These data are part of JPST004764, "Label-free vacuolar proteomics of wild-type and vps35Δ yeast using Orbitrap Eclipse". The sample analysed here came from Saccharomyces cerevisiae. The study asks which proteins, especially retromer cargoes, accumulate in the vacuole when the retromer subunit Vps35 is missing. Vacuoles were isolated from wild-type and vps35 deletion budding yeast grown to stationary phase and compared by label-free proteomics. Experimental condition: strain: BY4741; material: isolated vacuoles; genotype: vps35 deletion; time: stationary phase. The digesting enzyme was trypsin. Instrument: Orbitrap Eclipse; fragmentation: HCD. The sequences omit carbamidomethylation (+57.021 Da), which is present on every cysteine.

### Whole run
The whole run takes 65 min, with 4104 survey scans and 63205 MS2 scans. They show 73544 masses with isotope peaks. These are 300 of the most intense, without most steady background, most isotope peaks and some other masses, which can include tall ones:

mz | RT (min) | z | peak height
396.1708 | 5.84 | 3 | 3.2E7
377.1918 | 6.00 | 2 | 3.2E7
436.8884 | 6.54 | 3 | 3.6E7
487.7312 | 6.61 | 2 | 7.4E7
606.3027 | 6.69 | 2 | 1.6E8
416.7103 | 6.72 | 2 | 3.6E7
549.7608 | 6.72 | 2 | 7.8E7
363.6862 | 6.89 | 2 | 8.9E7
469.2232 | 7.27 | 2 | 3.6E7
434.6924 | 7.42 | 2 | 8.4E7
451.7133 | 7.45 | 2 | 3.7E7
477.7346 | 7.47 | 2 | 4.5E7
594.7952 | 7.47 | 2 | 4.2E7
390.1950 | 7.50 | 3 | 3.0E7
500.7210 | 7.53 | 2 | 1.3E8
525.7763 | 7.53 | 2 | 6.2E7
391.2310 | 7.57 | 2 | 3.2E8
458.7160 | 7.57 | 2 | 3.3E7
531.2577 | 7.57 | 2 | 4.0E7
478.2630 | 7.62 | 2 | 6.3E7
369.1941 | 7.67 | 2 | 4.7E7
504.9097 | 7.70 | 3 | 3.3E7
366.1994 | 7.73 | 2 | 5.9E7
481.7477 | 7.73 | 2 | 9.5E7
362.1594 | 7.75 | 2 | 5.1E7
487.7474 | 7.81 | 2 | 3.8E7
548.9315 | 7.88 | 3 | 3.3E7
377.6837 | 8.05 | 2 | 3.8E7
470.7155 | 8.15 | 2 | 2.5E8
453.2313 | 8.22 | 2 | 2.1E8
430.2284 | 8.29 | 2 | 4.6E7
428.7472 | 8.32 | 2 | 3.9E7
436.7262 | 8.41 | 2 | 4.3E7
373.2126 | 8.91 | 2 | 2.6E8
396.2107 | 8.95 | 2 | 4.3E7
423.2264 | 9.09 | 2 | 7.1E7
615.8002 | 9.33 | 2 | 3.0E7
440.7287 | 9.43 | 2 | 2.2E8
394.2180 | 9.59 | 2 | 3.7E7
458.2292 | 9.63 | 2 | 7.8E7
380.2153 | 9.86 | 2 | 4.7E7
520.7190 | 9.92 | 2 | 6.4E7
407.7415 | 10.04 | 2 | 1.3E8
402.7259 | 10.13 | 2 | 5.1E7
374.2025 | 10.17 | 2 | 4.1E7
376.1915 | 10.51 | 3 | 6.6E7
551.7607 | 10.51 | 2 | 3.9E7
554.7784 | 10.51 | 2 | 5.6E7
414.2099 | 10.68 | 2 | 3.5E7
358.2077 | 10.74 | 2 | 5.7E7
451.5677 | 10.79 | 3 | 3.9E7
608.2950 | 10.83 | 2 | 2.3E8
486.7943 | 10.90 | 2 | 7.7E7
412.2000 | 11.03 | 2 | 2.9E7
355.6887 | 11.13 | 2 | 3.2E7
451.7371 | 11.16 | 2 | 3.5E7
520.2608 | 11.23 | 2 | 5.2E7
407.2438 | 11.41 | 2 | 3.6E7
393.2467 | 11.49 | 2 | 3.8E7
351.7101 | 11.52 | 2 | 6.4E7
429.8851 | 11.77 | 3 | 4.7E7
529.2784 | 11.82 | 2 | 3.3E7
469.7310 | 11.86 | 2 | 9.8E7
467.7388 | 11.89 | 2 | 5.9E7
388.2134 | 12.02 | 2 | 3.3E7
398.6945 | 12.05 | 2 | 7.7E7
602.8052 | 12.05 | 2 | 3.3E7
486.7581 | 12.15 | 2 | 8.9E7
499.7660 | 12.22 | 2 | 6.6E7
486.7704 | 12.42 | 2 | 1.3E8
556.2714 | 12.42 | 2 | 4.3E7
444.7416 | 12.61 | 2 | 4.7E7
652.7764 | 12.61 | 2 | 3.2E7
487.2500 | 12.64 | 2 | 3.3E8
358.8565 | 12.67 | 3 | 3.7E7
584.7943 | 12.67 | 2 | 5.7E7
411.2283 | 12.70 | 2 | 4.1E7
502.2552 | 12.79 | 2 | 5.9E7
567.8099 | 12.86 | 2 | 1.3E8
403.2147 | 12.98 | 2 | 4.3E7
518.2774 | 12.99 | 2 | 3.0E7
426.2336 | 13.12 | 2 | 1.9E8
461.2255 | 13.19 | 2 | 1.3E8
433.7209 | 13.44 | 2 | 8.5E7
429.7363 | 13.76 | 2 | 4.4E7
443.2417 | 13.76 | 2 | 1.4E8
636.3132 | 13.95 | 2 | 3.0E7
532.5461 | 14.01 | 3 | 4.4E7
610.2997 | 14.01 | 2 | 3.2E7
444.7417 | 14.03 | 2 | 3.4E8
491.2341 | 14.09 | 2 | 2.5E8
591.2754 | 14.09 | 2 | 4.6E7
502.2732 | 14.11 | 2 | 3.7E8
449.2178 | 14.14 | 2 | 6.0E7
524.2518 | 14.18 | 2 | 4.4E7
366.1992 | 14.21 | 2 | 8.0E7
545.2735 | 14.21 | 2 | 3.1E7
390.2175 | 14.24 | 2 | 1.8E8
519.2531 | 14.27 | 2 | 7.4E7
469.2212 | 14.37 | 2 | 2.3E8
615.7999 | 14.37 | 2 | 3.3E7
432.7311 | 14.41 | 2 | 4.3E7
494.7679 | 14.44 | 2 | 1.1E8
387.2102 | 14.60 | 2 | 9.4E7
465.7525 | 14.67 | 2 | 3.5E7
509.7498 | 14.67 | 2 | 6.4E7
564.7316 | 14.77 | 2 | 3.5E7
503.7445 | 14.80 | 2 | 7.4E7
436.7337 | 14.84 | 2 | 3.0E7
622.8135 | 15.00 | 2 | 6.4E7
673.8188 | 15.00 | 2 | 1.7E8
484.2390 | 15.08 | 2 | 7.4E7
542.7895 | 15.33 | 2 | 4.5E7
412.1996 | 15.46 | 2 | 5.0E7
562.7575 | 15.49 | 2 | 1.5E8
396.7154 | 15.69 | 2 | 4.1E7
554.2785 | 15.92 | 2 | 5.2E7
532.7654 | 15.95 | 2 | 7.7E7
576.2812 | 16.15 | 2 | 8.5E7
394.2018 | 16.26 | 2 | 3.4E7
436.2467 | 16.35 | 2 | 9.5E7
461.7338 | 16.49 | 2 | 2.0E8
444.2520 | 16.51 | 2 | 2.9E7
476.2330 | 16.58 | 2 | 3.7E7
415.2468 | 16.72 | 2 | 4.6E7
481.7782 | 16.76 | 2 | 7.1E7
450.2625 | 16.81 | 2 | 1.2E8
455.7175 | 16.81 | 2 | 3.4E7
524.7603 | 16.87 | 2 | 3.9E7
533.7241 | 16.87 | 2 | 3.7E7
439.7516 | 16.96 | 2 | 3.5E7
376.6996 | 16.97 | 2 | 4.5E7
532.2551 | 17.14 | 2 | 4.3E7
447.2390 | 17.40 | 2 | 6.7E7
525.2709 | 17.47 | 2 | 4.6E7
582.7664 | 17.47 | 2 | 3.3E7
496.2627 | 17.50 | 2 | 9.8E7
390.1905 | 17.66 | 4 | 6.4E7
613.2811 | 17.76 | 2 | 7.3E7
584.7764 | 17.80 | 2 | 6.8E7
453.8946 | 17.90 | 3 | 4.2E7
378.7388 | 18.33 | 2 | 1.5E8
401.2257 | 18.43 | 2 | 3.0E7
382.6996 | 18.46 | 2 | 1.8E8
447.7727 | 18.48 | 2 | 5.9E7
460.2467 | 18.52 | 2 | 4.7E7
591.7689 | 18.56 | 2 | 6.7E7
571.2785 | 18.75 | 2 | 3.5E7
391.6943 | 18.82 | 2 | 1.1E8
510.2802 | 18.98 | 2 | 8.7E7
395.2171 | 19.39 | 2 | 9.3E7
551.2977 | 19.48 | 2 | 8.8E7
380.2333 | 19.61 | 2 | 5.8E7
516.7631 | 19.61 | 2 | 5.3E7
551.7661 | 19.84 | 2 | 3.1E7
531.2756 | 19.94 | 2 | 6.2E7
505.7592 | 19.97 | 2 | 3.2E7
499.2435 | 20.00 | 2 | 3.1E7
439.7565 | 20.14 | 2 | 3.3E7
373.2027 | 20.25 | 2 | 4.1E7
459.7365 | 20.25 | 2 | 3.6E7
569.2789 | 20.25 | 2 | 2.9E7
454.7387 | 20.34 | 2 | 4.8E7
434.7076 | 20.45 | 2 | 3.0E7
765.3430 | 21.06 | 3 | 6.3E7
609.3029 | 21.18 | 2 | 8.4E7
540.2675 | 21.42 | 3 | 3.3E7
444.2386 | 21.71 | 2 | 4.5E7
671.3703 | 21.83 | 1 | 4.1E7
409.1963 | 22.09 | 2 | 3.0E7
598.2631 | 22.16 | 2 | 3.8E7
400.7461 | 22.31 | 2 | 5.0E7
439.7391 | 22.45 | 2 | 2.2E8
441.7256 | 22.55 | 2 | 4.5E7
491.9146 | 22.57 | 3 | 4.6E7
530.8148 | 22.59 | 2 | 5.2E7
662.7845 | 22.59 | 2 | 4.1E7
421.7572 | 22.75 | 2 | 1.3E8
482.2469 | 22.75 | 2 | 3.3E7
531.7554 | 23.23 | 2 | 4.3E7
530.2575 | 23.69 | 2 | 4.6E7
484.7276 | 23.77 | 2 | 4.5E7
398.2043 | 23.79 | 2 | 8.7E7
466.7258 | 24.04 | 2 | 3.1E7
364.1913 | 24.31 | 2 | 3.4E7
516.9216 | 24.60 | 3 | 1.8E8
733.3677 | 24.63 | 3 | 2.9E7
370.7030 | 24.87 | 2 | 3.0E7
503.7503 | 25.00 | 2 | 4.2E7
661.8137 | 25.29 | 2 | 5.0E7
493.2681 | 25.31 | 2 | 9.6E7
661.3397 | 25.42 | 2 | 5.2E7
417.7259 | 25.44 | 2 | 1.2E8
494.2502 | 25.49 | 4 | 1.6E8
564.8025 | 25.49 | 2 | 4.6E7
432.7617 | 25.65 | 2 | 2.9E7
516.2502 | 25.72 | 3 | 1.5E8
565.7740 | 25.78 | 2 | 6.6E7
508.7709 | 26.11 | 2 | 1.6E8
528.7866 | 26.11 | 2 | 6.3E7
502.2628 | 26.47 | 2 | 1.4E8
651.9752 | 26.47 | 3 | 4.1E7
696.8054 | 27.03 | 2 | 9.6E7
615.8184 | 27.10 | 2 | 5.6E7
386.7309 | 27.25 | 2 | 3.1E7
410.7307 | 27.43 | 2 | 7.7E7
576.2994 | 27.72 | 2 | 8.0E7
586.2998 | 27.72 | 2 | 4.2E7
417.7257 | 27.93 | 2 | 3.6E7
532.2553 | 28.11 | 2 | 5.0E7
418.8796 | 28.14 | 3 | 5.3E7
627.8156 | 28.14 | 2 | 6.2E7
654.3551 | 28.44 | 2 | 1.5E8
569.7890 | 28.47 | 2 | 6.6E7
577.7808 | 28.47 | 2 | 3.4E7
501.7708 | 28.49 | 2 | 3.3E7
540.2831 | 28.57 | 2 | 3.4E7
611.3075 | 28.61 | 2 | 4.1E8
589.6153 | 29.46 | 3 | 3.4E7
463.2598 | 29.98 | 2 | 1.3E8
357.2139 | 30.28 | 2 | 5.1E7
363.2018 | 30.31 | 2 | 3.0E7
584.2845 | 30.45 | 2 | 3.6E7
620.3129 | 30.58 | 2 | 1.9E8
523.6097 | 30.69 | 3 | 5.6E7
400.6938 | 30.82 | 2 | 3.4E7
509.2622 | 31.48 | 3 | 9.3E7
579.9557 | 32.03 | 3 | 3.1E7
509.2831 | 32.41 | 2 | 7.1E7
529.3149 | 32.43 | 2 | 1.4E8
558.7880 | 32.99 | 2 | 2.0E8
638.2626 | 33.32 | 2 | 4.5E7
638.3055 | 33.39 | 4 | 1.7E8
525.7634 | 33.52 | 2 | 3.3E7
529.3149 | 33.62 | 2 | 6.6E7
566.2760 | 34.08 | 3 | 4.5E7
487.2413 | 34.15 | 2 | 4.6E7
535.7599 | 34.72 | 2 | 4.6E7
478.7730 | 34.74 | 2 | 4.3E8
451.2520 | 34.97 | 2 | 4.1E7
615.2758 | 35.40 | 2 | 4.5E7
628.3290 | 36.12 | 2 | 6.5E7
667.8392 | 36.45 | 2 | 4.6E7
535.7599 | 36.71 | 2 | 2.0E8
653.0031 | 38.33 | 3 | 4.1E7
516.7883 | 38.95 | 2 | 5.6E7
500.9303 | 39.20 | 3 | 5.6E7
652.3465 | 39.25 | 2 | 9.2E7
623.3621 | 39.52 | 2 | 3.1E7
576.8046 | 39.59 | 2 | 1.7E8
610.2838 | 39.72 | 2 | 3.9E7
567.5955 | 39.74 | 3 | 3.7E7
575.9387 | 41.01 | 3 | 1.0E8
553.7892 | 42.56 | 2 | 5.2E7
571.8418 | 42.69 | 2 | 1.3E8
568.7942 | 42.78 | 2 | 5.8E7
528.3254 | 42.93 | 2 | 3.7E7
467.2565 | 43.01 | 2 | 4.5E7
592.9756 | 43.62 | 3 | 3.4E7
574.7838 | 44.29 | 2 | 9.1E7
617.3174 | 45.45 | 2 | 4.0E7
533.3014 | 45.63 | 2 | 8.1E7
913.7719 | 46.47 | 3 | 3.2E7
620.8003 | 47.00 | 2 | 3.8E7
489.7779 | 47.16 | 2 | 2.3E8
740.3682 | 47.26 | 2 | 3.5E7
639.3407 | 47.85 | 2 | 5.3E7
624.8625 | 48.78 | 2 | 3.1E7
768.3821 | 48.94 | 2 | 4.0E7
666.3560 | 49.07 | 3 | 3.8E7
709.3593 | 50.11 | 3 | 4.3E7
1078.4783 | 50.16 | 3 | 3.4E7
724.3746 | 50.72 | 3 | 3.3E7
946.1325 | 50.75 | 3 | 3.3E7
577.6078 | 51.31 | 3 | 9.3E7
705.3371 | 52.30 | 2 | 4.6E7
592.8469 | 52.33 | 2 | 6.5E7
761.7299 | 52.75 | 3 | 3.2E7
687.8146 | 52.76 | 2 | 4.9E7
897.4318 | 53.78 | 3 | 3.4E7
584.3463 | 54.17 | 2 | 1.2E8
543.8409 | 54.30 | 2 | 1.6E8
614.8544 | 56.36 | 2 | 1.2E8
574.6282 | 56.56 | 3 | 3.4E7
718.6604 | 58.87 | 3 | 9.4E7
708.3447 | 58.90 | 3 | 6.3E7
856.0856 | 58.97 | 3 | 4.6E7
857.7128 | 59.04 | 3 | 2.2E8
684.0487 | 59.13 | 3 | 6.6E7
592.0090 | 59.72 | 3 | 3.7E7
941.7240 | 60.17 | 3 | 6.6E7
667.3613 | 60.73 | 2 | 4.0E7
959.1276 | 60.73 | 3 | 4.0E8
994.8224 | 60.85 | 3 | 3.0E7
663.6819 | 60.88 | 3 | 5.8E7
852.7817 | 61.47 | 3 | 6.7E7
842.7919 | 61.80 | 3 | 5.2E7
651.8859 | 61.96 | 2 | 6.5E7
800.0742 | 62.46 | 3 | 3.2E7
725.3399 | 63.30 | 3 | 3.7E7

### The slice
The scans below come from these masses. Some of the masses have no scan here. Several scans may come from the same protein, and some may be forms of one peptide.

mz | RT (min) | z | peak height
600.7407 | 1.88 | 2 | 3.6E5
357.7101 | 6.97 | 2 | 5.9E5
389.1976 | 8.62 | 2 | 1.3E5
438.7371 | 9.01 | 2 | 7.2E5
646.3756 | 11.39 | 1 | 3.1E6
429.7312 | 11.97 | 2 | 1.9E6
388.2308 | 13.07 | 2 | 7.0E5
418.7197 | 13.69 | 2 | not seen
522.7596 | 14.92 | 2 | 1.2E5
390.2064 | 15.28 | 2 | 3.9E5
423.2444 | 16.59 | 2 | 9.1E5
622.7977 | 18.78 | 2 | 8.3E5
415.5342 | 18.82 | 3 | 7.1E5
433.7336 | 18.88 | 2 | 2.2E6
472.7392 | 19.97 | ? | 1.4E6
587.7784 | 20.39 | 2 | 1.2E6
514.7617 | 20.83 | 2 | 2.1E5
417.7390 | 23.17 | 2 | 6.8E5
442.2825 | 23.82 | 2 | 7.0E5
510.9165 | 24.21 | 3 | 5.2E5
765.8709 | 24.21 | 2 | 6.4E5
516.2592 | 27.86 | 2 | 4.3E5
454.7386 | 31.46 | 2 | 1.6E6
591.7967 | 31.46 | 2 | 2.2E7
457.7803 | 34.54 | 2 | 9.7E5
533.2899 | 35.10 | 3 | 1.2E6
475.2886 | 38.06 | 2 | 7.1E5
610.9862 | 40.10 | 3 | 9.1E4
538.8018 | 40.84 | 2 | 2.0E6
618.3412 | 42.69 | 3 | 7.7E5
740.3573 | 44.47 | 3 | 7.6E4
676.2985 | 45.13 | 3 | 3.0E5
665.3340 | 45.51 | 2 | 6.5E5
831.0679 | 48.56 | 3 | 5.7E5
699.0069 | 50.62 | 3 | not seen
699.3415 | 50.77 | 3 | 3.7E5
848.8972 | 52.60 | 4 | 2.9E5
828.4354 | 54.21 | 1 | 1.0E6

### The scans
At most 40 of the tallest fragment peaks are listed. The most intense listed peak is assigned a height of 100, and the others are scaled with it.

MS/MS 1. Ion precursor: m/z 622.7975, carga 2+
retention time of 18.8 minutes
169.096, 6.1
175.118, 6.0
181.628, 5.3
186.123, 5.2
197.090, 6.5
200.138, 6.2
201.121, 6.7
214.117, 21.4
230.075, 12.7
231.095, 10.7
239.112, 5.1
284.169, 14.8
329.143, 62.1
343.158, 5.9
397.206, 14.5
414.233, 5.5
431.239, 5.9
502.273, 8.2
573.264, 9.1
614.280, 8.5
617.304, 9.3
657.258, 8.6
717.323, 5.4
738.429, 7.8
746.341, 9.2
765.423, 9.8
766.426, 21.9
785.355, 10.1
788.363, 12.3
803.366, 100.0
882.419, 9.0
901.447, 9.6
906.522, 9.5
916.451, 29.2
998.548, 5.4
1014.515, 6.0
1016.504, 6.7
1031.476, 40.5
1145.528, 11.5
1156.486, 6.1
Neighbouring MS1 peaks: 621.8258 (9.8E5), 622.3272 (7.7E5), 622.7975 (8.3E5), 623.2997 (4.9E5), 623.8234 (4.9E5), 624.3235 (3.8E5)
Peak identities: 284.169: y2+ | 431.239: y3+ | 502.273: y4+ | 617.304: y5+ | 746.341: y6+ | 803.366: y7+ | 916.451: y8+ | 1031.476: y9+ | 1145.528: y10+ | 573.264: y10++ | 214.117: b2+ | 329.143: b3+ | 785.355: y7-H2O+ | 197.090: b2-NH3+ | 186.123: a2+ | 614.280: precursor-NH3++ | 230.075: int. ND | 343.158: int. NDI
Candidates:
1. VNDIGEDAFHK (99%)
Protein: Protein kinase-like protein SCY1 (SCY1, P53009)

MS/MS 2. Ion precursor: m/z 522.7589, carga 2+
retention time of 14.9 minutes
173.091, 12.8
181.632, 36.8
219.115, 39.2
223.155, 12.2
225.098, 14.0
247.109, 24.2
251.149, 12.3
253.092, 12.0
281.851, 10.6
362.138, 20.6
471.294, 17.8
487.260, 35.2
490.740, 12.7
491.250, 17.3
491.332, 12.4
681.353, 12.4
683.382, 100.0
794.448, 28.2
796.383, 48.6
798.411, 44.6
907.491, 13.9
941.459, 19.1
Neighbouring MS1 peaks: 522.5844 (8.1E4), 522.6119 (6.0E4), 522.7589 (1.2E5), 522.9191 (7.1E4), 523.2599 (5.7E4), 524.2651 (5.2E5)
Peak identities: 487.260: y4+ | 683.382: y6+ | 798.411: y7+ | 247.109: b2+ | 362.138: b3+ | 219.115: a2+
Candidates:
1. M(ox)VDPVPNTR (70%)
Protein: eIF-2-alpha kinase activator GCN1 (GCN1, P33892), if the peptide is right

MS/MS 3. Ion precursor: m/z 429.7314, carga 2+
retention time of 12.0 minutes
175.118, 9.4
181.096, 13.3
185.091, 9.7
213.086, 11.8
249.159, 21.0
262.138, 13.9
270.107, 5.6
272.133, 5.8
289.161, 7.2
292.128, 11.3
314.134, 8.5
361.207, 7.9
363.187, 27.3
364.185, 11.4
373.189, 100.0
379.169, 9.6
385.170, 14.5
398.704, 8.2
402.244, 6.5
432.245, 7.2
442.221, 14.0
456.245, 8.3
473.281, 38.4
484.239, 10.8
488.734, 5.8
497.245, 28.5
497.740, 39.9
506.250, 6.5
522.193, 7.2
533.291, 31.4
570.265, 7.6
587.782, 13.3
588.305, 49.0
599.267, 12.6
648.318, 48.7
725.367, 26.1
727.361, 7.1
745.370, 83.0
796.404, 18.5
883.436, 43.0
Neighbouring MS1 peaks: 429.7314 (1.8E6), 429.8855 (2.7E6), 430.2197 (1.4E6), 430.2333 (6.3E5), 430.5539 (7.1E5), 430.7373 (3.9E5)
Peak identities: 262.138: y2+ | 361.207: y3+ | 432.245: y4+ | 533.291: y5+ | 648.318: y6+ | 745.370: y7+ | 373.189: y7++ | 727.361: y7-H2O+ | 364.185: y7-H2O++ | 314.134: int. PDT | 385.170: int. PDTA | 484.239: int. PDTAV | 599.267: int. PDTAVD
Candidates:
1. IPDTAVDK (99%)
Protein: Syntaxin-8 (SYN8, P31377)
Probably mixed in: IYQSAHDAINR (3+, m/z 429.89): 175.118: y1+ | 289.161: y2+ | 402.244: y3+ | 473.281: y4+ | 588.305: y5+ | 725.367: y6+ | 796.404: y7+ | 883.436: y8+

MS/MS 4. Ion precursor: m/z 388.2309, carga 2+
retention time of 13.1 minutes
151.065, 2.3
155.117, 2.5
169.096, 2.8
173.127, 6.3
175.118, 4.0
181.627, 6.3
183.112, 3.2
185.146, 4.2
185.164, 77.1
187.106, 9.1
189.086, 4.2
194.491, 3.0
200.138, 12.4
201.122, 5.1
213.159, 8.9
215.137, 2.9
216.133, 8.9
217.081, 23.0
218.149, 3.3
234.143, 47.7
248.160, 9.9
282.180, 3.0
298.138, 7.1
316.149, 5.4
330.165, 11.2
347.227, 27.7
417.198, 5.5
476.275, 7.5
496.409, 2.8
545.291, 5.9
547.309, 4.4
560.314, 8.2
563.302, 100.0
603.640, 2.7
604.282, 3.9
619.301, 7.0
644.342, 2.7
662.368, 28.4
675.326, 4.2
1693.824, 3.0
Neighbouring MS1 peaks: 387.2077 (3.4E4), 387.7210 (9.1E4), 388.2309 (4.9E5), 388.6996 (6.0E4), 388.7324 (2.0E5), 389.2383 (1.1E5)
Peak identities: 234.143: y2+ | 347.227: y3+ | 563.302: y5+ | 662.368: y6+ | 213.159: b2+ | 216.133: y2-H2O+ | 545.291: y5-H2O+ | 282.180: b3-H2O+ | 185.164: a2+ | 169.096: int. VS-H2O | 173.127: int. LS-CO | 183.112: int. LS-H2O | 187.106: int. VS | 189.086: int. SE-CO | 201.122: int. LS | 217.081: int. SE | 298.138: int. VSE-H2O | 316.149: int. VSE | 330.165: int. SEL | 417.198: int. SELS
Candidates:
1. LVSELSK (95%)
Protein: eIF-2-alpha kinase activator GCN1 (GCN1, P33892)

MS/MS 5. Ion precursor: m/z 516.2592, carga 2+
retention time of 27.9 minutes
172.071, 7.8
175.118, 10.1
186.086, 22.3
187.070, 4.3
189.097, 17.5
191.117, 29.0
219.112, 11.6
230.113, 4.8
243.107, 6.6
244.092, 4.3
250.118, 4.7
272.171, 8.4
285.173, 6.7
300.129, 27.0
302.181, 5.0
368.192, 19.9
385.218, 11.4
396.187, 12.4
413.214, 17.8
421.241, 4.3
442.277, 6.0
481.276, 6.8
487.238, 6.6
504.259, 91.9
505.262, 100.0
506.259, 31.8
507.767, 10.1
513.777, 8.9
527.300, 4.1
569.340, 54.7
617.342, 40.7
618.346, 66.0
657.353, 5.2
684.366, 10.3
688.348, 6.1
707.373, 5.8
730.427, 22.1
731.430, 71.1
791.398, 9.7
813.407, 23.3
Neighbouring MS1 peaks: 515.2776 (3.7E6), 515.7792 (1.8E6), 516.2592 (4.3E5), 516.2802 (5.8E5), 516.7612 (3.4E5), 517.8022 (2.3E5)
Peak identities: 175.118: y1+ | 272.171: y2+ | 569.340: y5+ | 285.173: y5++ | 684.366: y6+ | 813.407: y7+ | 219.112: b2+ | 191.117: a2+
Candidates:
1. AFEDPSIPR (99%)
Protein: eIF-2-alpha kinase activator GCN1 (GCN1, P33892)

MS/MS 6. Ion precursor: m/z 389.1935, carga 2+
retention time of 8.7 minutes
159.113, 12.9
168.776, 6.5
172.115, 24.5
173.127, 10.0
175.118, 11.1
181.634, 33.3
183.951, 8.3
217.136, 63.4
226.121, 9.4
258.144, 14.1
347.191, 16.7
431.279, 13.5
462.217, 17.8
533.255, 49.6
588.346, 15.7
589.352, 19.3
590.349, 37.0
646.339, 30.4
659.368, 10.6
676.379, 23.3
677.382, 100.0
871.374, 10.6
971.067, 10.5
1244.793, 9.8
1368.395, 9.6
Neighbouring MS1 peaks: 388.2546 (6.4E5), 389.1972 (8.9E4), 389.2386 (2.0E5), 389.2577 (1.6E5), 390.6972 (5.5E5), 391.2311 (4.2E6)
Peak identities: 347.191: y3+ | 462.217: y4+ | 533.255: y5+ | 646.339: y6+ | 258.144: y2-H2O+ | 217.136: a2+
Candidates:
1. MLADAEK (95%)
Protein: Chaotic nuclear migration protein 67 (CNM67, P53865)

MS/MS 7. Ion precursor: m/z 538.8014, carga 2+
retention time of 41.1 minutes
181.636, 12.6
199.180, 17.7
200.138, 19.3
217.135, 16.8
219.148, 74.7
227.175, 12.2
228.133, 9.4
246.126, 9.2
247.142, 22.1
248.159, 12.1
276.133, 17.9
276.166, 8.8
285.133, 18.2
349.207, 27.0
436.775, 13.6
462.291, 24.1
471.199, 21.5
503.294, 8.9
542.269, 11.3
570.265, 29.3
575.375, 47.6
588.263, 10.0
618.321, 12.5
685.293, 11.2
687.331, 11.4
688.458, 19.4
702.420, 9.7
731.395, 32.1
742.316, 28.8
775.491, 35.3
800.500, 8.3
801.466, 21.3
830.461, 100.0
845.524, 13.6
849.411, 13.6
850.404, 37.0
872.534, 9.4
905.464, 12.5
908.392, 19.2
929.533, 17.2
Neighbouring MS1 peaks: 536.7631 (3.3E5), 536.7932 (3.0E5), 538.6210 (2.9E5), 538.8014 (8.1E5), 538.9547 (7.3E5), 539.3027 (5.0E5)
Peak identities: 731.395: y6+ | 830.461: y7+ | 929.533: y8+ | 247.142: b2+ | 219.148: a2+
Candidates:
1. FVVNDELLK (90%)
Protein: eIF-2-alpha kinase activator GCN1 (GCN1, P33892)

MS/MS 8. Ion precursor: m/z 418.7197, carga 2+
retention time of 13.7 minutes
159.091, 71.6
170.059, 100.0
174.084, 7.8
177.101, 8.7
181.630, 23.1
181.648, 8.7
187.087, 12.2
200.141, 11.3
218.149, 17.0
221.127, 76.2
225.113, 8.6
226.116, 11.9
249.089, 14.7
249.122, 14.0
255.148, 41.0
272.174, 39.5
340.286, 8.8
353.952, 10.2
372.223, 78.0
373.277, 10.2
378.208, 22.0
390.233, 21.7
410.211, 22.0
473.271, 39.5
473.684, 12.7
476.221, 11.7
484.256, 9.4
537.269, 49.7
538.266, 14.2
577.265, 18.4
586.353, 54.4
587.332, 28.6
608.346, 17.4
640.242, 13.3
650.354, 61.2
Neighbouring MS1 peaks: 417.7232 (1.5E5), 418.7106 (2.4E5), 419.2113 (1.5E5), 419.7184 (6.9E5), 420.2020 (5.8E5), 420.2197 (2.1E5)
Peak identities: 218.149: y2+ | 390.233: y4+ | 537.269: y5+ | 650.354: y6+ | 200.141: y2-H2O+ | 372.223: y4-H2O+ | 473.271: y5-CH4SO+ | 586.353: y6-CH4SO+ | 484.256: b4-CH4SO+ | 272.174: a2+ | 410.211: precursor-NH3++ | 159.091: imm. W
Candidates:
1. WIM(ox)TAAK (99%)
Protein: Invertase 2 (SUC2, P00724)

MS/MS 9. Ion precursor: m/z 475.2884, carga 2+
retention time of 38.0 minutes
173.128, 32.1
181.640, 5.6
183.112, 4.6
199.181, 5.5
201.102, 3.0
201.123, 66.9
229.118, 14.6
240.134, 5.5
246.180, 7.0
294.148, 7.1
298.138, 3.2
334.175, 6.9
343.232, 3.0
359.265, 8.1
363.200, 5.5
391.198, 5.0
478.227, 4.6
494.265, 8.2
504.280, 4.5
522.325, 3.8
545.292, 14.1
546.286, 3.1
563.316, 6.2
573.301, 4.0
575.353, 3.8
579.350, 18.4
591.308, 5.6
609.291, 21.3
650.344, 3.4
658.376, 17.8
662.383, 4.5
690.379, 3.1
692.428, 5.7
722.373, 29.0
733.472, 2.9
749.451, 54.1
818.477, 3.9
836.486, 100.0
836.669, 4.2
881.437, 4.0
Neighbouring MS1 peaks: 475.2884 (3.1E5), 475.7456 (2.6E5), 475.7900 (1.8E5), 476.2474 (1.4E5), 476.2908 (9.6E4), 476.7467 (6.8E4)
Peak identities: 246.180: y2+ | 359.265: y3+ | 522.325: y4+ | 579.350: y5+ | 692.428: y6+ | 749.451: y7+ | 836.486: y8+ | 201.123: b2+ | 591.308: b6+ | 818.477: y8-H2O+ | 183.112: b2-H2O+ | 240.134: b3-H2O+ | 573.301: b6-H2O+ | 173.128: a2+ | 563.316: a6+ | 334.175: int. LGY | 391.198: int. GLGY
Candidates:
1. ISGLGYLVK (99%)
Protein: Protein kinase-like protein SCY1 (SCY1, P53009)

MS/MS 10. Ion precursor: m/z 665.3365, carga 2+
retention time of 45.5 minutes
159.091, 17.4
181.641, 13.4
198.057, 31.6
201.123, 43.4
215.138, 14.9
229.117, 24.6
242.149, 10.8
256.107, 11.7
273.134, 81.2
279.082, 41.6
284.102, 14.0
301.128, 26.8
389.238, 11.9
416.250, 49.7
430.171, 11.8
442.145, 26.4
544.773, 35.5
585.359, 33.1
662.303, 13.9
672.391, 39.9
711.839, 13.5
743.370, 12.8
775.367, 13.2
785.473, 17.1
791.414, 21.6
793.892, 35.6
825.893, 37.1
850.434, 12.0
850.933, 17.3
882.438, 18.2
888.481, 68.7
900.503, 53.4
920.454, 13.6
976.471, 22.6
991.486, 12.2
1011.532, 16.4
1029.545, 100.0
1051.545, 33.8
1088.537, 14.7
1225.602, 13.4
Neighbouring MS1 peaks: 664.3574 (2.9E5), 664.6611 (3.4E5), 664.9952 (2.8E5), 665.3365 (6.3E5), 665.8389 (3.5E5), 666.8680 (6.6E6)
Peak identities: 389.238: y3+ | 585.359: y5+ | 672.391: y6+ | 785.473: y7+ | 900.503: y8+ | 1029.545: y9+ | 301.128: b2+ | 430.171: b3+ | 1011.532: y9-H2O+ | 284.102: b2-NH3+ | 273.134: a2+ | 159.091: imm. W
Candidates:
1. NWEDISPVLEK (99%)
Protein: eIF-2-alpha kinase activator GCN1 (GCN1, P33892)

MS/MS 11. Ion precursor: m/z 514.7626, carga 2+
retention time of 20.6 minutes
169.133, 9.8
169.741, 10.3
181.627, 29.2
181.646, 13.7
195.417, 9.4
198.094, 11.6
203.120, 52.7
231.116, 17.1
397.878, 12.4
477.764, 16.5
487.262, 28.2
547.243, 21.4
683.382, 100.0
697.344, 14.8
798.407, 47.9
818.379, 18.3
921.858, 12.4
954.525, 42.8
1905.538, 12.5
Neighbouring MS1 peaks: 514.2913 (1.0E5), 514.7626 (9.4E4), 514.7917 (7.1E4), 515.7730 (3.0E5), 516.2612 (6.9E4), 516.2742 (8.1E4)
Peak identities: 487.262: y4+ | 683.382: y6+ | 798.407: y7+ | 231.116: b2+ | 203.120: a2+
Candidates:
1. MVDPVPNTR (80%)
Protein: eIF-2-alpha kinase activator GCN1 (GCN1, P33892), if the peptide is right

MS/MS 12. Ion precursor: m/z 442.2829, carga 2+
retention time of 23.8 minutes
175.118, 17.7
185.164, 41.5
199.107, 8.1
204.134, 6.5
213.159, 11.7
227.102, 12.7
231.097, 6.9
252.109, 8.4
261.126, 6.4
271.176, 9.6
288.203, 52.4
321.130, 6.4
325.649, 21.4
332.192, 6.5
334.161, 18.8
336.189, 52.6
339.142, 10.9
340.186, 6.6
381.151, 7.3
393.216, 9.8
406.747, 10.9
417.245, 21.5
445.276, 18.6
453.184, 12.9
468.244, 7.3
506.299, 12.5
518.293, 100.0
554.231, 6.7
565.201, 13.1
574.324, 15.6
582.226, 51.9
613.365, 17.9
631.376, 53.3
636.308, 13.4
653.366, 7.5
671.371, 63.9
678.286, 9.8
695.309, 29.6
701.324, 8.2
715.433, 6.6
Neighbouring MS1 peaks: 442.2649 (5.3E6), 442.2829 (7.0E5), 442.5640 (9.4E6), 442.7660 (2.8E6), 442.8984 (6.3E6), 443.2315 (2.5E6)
Peak identities: nothing assigned
Candidates:
1. VPILVTNK (60%)
Protein: U3 small nucleolar RNA-associated protein 18 (UTP18, P40362), if the peptide is right

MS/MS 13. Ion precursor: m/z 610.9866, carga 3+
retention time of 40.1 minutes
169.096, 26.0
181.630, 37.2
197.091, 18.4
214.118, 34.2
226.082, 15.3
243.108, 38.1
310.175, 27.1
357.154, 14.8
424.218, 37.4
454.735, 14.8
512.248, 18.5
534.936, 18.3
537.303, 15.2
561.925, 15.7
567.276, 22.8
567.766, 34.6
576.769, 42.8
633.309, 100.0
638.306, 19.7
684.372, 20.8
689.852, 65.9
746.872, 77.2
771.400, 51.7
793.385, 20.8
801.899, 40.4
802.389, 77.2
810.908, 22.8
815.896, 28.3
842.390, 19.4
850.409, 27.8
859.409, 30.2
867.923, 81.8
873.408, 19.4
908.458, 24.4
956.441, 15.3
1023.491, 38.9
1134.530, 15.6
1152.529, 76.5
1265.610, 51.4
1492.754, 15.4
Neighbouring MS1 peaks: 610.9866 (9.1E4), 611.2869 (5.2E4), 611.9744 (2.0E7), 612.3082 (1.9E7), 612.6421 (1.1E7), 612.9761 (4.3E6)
Peak identities: nothing assigned
Candidates: no reliable match

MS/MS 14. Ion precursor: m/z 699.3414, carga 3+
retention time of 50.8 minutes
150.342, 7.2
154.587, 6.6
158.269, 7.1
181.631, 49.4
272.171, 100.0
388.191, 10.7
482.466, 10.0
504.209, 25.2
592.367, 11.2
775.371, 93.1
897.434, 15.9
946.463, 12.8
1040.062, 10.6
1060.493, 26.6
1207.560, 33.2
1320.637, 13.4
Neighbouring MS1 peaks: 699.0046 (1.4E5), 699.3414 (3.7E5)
Peak identities: 272.171: y2+ | 775.371: y6+ | 388.191: y6++ | 897.434: b9+ | 1060.493: b10+ | 1207.560: b11+ | 1320.637: b12+ | 504.209: int. PQYD
Candidates:
1. IPPGTNTSEYFLPQYDPR selected as M+1 (90%)
Protein: Protein kinase-like protein SCY1 (SCY1, P53009)

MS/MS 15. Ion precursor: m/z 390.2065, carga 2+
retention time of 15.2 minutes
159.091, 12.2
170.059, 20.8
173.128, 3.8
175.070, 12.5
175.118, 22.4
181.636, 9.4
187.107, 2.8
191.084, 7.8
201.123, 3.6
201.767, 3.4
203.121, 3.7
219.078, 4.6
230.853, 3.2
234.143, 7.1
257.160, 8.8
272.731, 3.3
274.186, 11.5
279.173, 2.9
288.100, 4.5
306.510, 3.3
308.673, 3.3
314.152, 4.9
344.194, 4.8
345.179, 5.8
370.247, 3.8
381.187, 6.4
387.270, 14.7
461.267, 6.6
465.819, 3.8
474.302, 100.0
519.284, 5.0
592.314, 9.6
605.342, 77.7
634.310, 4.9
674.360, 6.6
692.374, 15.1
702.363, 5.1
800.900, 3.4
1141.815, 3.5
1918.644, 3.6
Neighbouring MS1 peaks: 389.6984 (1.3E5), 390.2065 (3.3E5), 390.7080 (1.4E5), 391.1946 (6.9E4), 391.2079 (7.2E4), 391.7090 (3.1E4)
Peak identities: 175.118: y1+ | 274.186: y2+ | 387.270: y3+ | 474.302: y4+ | 605.342: y5+ | 692.374: y6+ | 175.070: b2+ | 257.160: y2-NH3+ | 370.247: y3-NH3+ | 674.360: y6-H2O+ | 288.100: b3-H2O+ | 173.128: int. SL-CO | 191.084: int. SM-CO | 201.123: int. SL | 219.078: int. SM
Candidates:
1. SSMSLVR (99%)
Protein: Invertase 2 (SUC2, P00724)

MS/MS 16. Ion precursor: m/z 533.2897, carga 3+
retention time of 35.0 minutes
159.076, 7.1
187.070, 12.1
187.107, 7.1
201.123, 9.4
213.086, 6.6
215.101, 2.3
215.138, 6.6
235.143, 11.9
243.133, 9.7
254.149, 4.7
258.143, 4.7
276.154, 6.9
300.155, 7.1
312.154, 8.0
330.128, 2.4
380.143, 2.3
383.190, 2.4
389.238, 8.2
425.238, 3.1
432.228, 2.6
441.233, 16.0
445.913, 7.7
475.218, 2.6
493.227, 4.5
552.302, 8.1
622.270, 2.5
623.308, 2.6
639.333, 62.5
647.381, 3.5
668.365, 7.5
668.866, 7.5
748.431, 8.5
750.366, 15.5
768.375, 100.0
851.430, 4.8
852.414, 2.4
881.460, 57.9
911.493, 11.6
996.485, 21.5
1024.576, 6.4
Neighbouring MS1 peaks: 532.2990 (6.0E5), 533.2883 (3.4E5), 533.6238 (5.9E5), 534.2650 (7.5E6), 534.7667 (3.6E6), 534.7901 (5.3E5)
Peak identities: 475.218: b4+
Candidates:
1. (pyro)-QYSLLEKRSSLYK (30%)
2. YVIGSEERFSIGLK (25%)
Another sequence also explains some of the peaks.
Protein: Mitochondrial transcription factor 1 (MTF1, P14908), if the peptide is right

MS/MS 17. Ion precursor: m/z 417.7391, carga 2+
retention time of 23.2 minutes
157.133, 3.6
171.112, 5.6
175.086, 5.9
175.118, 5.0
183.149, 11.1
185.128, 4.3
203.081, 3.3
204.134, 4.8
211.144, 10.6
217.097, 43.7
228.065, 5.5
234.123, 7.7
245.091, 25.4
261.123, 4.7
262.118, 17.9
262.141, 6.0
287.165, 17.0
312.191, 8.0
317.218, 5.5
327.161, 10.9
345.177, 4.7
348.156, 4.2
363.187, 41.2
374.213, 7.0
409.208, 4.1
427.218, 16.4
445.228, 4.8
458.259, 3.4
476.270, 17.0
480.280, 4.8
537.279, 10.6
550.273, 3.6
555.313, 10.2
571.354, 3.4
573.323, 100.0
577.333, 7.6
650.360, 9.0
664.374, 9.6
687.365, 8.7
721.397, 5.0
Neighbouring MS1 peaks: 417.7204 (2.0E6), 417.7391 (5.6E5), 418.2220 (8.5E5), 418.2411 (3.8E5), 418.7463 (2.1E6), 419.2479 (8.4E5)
Peak identities: 204.134: y2+ | 317.218: y3+ | 480.280: y4+ | 577.333: y5+ | 171.112: b2+
Candidates:
1. GLSPYIGK (90%)
Protein: eIF-2-alpha kinase activator GCN1 (GCN1, P33892)
Probably mixed in: FNPLTDK (2+, m/z 417.72): 262.118: b2+ | 262.141: y2+ | 363.187: y3+ | 476.270: y4+ | 573.323: y5+ | 687.365: y6+

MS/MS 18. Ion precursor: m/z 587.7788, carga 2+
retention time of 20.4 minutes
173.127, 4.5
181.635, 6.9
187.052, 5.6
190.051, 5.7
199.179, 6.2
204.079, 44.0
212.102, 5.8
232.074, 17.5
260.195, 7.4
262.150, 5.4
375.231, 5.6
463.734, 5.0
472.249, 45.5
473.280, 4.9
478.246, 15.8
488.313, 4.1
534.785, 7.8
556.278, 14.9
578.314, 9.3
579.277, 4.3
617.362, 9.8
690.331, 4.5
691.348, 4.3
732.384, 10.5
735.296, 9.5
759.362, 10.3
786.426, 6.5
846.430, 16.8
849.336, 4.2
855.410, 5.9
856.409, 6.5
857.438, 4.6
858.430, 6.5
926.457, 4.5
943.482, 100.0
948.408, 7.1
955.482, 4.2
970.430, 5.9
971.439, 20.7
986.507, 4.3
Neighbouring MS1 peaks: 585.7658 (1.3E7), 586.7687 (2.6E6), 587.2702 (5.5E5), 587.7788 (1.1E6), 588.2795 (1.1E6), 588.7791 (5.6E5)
Peak identities: 262.150: y2+ | 375.231: y3+ | 488.313: y4+ | 617.362: y5+ | 732.384: y6+ | 846.430: y7+ | 943.482: y8+ | 472.249: y8++ | 232.074: b2+ | 926.457: y8-NH3+ | 463.734: y8-NH3++ | 204.079: a2+ | 579.277: precursor-NH3++ | 212.102: int. PN
Candidates:
1. CAPNDELISR (99%)
Protein: Syntaxin-8 (SYN8, P31377)

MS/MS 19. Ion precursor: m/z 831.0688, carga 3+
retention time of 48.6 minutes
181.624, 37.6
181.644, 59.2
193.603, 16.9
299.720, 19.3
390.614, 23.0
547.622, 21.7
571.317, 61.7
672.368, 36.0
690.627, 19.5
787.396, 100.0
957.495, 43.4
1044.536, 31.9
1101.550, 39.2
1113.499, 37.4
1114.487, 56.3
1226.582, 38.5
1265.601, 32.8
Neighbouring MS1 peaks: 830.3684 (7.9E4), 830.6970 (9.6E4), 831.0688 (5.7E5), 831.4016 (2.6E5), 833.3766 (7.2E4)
Peak identities: nothing assigned
Candidates: no peptide assigned

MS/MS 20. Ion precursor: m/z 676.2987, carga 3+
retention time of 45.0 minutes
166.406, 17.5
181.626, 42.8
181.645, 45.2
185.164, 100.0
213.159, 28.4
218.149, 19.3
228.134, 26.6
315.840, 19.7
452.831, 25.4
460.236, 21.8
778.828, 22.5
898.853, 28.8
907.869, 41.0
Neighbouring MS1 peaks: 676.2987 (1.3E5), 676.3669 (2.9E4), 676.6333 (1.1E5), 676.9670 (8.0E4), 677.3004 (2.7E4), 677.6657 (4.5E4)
Peak identities: 218.149: y2+ | 778.828: y12++ | 907.869: y14++ | 213.159: b2+ | 898.853: y14-H2O++ | 185.164: a2+
Candidates:
1. LVEEDDM(ox)HTFNEWFAK (60%)
Protein: eIF-2-alpha kinase activator GCN1 (GCN1, P33892), if the peptide is right

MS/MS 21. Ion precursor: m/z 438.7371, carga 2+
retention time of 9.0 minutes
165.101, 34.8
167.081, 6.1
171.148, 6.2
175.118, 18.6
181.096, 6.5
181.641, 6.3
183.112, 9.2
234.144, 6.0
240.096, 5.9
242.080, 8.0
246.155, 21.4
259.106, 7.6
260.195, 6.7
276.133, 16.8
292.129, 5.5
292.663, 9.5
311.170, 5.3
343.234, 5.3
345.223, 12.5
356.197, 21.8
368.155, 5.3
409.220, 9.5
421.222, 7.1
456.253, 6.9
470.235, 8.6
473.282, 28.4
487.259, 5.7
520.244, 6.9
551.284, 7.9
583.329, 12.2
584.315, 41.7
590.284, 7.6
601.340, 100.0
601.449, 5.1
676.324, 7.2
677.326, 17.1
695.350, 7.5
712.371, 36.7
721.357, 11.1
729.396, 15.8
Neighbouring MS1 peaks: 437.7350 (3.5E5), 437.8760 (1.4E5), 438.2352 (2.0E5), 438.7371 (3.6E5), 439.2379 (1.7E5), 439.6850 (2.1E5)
Peak identities: 175.118: y1+ | 246.155: y2+ | 345.223: y3+ | 473.282: y4+ | 601.340: y5+ | 729.396: y6+ | 276.133: b2+ | 456.253: y4-NH3+ | 584.315: y5-NH3+ | 292.663: y5-NH3++ | 712.371: y6-NH3+ | 259.106: b2-NH3+
Candidates:
1. FQQQVAR (99%)
Protein: Syntaxin-8 (SYN8, P31377)

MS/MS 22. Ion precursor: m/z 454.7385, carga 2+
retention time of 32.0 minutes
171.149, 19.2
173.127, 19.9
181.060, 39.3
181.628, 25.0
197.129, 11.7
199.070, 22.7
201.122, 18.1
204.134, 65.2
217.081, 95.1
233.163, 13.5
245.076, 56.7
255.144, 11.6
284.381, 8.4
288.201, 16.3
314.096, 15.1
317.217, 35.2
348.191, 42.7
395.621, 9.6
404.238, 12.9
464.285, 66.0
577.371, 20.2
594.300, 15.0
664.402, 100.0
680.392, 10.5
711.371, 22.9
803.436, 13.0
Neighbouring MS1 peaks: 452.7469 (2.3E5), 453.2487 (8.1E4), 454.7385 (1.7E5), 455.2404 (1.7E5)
Peak identities: 204.134: y2+ | 317.217: y3+ | 464.285: y4+ | 577.371: y5+ | 664.402: y6+ | 245.076: b2+ | 314.096: b3-H2O+ | 217.081: a2+ | 173.127: int. SI-CO | 201.122: int. SI | 348.191: int. SIF
Candidates:
1. DESIFIGK (99%)
Protein: Adenylyl cyclase-associated protein (SRV2, P17555)

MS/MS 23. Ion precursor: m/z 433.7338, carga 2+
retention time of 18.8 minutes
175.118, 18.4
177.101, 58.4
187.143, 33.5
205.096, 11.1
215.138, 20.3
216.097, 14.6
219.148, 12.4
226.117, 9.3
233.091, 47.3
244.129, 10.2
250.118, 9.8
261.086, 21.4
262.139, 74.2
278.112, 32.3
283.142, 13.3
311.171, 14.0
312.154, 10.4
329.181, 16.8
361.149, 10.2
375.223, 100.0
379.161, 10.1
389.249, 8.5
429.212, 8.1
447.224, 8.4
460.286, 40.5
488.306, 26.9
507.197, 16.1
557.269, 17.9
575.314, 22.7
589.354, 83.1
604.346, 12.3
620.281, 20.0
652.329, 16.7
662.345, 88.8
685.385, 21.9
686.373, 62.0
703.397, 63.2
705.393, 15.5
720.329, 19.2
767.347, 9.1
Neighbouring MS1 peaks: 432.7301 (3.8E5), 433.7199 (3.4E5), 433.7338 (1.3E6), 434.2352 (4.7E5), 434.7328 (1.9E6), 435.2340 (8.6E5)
Peak identities: 262.139: y2+ | 375.223: y3+ | 488.306: y4+ | 589.354: y5+ | 703.397: y6+ | 278.112: b2+ | 379.161: b3+ | 244.129: y2-H2O+ | 685.385: y6-H2O+ | 686.373: y6-NH3+ | 261.086: b2-NH3+ | 361.149: b3-H2O+ | 250.118: a2+ | 187.143: int. TI-CO | 215.138: int. TI | 216.097: int. NT | 311.171: int. NTI-H2O | 329.181: int. NTI
Candidates:
1. YNTILDK (99%)
Protein: Syntaxin-8 (SYN8, P31377)

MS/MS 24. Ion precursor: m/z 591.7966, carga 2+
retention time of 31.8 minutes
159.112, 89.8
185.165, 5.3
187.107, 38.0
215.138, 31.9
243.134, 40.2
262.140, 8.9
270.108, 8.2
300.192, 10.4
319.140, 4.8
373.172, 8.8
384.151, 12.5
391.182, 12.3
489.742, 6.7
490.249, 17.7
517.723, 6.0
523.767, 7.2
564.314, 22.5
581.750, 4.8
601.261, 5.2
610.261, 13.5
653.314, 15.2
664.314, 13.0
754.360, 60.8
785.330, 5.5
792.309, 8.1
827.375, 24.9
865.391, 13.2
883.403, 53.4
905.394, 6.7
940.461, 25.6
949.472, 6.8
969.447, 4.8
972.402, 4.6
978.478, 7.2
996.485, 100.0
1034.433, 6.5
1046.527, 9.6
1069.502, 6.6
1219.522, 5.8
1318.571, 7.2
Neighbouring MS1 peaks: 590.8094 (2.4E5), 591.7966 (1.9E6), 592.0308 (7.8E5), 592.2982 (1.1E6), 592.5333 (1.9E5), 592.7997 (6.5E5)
Peak identities: 490.249: y4+ | 664.314: y6+ | 827.375: y7+ | 940.461: y8+ | 1069.502: y9+ | 243.134: b2+ | 905.394: b8-H2O+ | 215.138: a2+
Candidates:
1. IEIYSSDDLK (95%)
Protein: Invertase 2 (SUC2, P00724)
Probably mixed in: SVLETYVEDK (2+, m/z 591.80): 187.107: b2+ | 262.140: y2+ | 300.192: b3+ | 391.182: y3+ | 653.314: y5+ | 754.360: y6+ | 883.403: y7+ | 996.485: y8+

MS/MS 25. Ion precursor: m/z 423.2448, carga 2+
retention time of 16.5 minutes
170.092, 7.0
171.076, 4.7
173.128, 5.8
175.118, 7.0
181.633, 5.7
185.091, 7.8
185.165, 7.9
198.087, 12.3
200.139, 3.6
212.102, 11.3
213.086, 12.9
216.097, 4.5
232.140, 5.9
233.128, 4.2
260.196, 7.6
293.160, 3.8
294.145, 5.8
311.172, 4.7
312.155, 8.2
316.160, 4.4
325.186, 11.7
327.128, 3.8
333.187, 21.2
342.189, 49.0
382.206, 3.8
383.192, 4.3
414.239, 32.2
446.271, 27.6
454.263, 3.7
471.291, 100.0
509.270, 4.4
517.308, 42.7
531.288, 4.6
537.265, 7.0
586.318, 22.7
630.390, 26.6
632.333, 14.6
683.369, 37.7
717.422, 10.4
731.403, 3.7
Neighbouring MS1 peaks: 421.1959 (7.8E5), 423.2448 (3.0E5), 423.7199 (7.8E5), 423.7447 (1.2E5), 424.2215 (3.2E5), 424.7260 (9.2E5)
Peak identities: 175.118: y1+ | 232.140: y2+ | 333.187: y3+ | 446.271: y4+ | 517.308: y5+ | 630.390: y6+ | 717.422: y7+ | 216.097: b2+ | 316.160: y3-NH3+ | 198.087: b2-H2O+ | 311.172: b3-H2O+ | 312.155: b3-NH3+ | 382.206: b4-H2O+ | 383.192: b4-NH3+ | 414.239: precursor-H2O++
Candidates:
1. QSLALTGR (99%)
Protein: eIF-2-alpha kinase activator GCN1 (GCN1, P33892)

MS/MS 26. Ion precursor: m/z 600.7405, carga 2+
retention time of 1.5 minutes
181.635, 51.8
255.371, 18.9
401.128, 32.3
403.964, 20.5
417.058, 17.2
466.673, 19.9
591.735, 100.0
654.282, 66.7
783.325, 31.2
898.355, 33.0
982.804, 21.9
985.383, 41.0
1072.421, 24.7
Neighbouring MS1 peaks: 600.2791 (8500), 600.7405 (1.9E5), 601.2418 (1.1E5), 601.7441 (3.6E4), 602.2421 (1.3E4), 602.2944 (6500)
Peak identities: 654.282: y5+ | 783.325: y6+ | 898.355: y7+ | 985.383: y8+ | 1072.421: y9+ | 401.128: b4-NH3+ | 591.735: precursor-H2O++
Candidates:
1. QSSDESDNYR (99%)
Protein: Nucleoporin NDC1 (NDC1, P32500)

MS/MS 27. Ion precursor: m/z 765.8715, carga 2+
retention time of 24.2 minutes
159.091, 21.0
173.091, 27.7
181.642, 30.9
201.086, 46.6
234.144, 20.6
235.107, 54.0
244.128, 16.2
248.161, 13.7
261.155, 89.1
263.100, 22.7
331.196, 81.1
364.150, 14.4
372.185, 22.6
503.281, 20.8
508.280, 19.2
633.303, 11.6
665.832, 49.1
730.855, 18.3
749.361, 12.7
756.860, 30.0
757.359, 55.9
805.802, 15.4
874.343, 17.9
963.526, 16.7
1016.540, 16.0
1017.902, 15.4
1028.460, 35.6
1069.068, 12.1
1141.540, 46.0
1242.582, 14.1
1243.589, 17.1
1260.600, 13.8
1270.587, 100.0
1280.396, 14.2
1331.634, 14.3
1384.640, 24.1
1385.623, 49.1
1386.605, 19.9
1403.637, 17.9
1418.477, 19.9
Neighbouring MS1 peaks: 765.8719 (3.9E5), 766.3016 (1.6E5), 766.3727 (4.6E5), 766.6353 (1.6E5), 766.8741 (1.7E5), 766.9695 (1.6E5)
Peak identities: 261.155: y2+ | 503.281: y4+ | 508.280: y8++ | 665.832: y11++ | 201.086: b2+ | 1028.460: b9+ | 1141.540: b10+ | 1270.587: b11+ | 1384.640: b12+ | 372.185: y3-H2O+ | 1242.582: y10-NH3+ | 173.091: a2+ | 244.128: a3+ | 756.860: precursor-H2O++ | 757.359: precursor-NH3++ | 1243.589: y10-NH3+ M+1
Candidates:
1. AEAEDLRNELENK (98%)
Protein: Chaotic nuclear migration protein 67 (CNM67, P53865)

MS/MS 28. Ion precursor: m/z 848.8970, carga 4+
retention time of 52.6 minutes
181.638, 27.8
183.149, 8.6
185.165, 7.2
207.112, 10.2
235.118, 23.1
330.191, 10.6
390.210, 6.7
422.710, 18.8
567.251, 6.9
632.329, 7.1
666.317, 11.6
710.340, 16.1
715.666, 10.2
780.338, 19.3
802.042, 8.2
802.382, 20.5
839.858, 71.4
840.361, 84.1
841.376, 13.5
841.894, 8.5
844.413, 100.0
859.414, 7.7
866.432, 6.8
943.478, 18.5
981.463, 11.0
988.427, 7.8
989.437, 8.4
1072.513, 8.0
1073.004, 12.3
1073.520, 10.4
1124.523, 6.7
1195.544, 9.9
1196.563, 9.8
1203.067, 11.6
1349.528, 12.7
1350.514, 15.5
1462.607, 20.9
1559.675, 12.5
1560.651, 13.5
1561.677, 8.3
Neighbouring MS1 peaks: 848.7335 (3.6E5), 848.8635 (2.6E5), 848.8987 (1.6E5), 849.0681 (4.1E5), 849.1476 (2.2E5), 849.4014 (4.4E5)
Peak identities: nothing assigned
Candidates: unassigned
Some peaks fit a peptide that may have been co-isolated: DSHNLVSLDVDYDQVPDEIQSR (3+, m/z 848.73): 390.210: y3+ | 567.251: b5+ | 666.317: b6+ | 844.413: y7+ | 866.432: b8+ | 943.478: y8+ | 981.463: b9+

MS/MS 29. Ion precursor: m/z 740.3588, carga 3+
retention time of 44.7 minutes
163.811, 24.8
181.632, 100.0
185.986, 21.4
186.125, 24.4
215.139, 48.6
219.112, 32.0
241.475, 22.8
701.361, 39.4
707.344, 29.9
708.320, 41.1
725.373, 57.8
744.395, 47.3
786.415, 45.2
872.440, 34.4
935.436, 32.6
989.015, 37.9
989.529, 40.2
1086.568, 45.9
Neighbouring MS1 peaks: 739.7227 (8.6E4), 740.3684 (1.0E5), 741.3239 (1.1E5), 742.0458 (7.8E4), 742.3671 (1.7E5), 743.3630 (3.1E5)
Peak identities: nothing assigned
Candidates: none found

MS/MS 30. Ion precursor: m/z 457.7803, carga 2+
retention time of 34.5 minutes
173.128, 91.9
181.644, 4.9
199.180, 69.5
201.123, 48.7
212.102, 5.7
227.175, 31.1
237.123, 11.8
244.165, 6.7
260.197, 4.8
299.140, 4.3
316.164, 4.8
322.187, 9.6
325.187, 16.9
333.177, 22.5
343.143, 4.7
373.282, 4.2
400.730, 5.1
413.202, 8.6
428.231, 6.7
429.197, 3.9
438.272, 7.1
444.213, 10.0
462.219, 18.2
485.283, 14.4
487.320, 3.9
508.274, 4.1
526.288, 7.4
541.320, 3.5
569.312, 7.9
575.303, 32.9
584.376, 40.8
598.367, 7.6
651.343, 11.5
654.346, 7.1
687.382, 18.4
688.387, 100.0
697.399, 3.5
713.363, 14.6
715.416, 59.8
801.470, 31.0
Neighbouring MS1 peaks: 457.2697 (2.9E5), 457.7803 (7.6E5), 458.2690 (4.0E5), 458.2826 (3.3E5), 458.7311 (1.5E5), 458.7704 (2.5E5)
Peak identities: 333.177: y3+ | 462.219: y4+ | 575.303: y5+ | 688.387: y6+ | 801.470: y7+ | 227.175: b2+ | 444.213: y4-H2O+ | 199.180: a2+ | 429.197: int. LEGE
Candidates:
1. LLLLEGEK (99%)
Protein: eIF-2-alpha kinase activator GCN1 (GCN1, P33892)

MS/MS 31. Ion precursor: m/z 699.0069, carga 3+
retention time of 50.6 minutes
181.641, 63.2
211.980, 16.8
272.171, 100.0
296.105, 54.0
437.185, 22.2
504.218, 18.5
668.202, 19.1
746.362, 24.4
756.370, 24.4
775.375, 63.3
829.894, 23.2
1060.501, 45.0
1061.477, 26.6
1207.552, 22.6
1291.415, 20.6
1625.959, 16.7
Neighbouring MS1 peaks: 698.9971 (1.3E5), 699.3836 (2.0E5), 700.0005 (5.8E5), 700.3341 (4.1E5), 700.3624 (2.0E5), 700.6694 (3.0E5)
Peak identities: 272.171: y2+ | 775.375: y6+ | 1060.501: b10+ | 1207.552: b11+
Candidates:
1. IPPGTNTSEYFLPQYDPR (60%)
Protein: Protein kinase-like protein SCY1 (SCY1, P53009), if the peptide is right

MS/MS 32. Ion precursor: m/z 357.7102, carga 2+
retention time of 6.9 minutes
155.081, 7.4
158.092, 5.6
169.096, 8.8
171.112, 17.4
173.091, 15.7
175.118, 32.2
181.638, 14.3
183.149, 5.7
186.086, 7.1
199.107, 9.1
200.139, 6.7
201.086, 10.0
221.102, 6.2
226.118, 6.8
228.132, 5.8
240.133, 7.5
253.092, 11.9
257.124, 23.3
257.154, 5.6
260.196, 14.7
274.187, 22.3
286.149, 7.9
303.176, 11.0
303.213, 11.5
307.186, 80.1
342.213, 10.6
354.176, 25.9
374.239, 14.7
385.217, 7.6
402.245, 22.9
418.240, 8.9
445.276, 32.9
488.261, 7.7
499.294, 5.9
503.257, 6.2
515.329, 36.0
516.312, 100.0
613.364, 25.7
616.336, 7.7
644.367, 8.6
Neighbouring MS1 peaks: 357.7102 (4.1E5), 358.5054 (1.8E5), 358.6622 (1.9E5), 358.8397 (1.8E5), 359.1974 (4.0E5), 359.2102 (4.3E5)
Peak identities: 260.196: y2+ | 374.239: y3+ | 445.276: y4+ | 516.312: y5+ | 613.364: y6+ | 307.186: y6++ | 199.107: b2+ | 171.112: a2+ | 158.092: int. AN-CO | 169.096: int. PA | 186.086: int. AN | 200.139: int. NL-CO | 228.132: int. NL | 240.133: int. PAA | 257.124: int. AAN | 354.176: int. PAAN
Candidates:
1. TPAANLK (99%)
Protein: eIF-2-alpha kinase activator GCN1 (GCN1, P33892)

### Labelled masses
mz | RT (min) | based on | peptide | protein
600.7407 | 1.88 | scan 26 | QSSDESDNYR | NDC1
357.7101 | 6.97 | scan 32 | TPAANLK | GCN1
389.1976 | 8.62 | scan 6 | MLADAEK | CNM67
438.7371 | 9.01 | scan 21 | FQQQVAR | SYN8
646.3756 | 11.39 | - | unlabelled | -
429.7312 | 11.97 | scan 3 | IPDTAVDK | SYN8
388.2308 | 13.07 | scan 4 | LVSELSK | GCN1
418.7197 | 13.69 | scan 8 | WIM(ox)TAAK | SUC2
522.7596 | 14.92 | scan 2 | M(ox)VDPVPNTR (uncertain) | GCN1, if the peptide is right
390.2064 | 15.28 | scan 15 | SSMSLVR | SUC2
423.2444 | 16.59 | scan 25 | QSLALTGR | GCN1
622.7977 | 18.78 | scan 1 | VNDIGEDAFHK | SCY1
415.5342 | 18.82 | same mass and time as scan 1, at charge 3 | VNDIGEDAFHK | SCY1
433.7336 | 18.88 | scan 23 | YNTILDK | SYN8
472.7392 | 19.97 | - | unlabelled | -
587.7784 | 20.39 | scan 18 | CAPNDELISR | SYN8
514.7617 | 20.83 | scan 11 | MVDPVPNTR (uncertain) | GCN1, if the peptide is right
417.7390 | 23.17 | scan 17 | GLSPYIGK | GCN1
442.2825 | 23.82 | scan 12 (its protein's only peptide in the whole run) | VPILVTNK (uncertain) | UTP18, if the peptide is right (rests on one peptide)
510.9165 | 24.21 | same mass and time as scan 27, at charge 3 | AEAEDLRNELENK | CNM67
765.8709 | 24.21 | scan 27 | AEAEDLRNELENK | CNM67
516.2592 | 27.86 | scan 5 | AFEDPSIPR | GCN1
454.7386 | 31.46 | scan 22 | DESIFIGK | SRV2
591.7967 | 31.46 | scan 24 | IEIYSSDDLK | SUC2
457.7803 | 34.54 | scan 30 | LLLLEGEK | GCN1
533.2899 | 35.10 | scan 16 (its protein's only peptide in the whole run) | (pyro)-QYSLLEKRSSLYK (only a guess) | MTF1, if the peptide is right (rests on one peptide)
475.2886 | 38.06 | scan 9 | ISGLGYLVK | SCY1
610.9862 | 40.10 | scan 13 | unlabelled | -
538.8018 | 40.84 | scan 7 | FVVNDELLK | GCN1
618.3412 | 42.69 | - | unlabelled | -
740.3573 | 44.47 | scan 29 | unlabelled | -
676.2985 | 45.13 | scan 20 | LVEEDDM(ox)HTFNEWFAK (uncertain) | GCN1, if the peptide is right
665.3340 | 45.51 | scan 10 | NWEDISPVLEK | GCN1
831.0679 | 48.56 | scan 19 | unlabelled | -
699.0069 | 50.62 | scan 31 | IPPGTNTSEYFLPQYDPR (uncertain) | SCY1, if the peptide is right
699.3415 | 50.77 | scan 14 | IPPGTNTSEYFLPQYDPR selected as M+1 | SCY1
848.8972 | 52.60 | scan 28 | unlabelled | -
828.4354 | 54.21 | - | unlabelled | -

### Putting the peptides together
- Scans 1, 9 and 14: 3 peptides of Protein kinase-like protein SCY1 (SCY1, P53009). These scans cover residues 189-215 and 624-634 of its 804 residues. Scan 31 may belong here too.
- Scans 3, 18, 21 and 23: 4 peptides of Syntaxin-8 (SYN8, P31377). These scans cover residues 53-77 and 82-88 of its 255 residues.
- Scans 4, 5, 7, 10, 17, 25, 30 and 32: 8 peptides of eIF-2-alpha kinase activator GCN1 (GCN1, P33892). These scans cover residues 6-16, 418-425, 823-829, 988-996, 1098-1106, 2187-2194, 2241-2247 and 2481-2488 of its 2672 residues. Scans 2, 11 and 20 may belong here too.
- Scans 6 and 27: 2 peptides of Chaotic nuclear migration protein 67 (CNM67, P53865). These scans cover residues 327-339 and 420-426 of its 581 residues.
- Scans 8, 15 and 24: 3 peptides of Invertase 2 (SUC2, P00724). These scans cover residues 183-189, 195-204 and 324-330 of its 532 residues.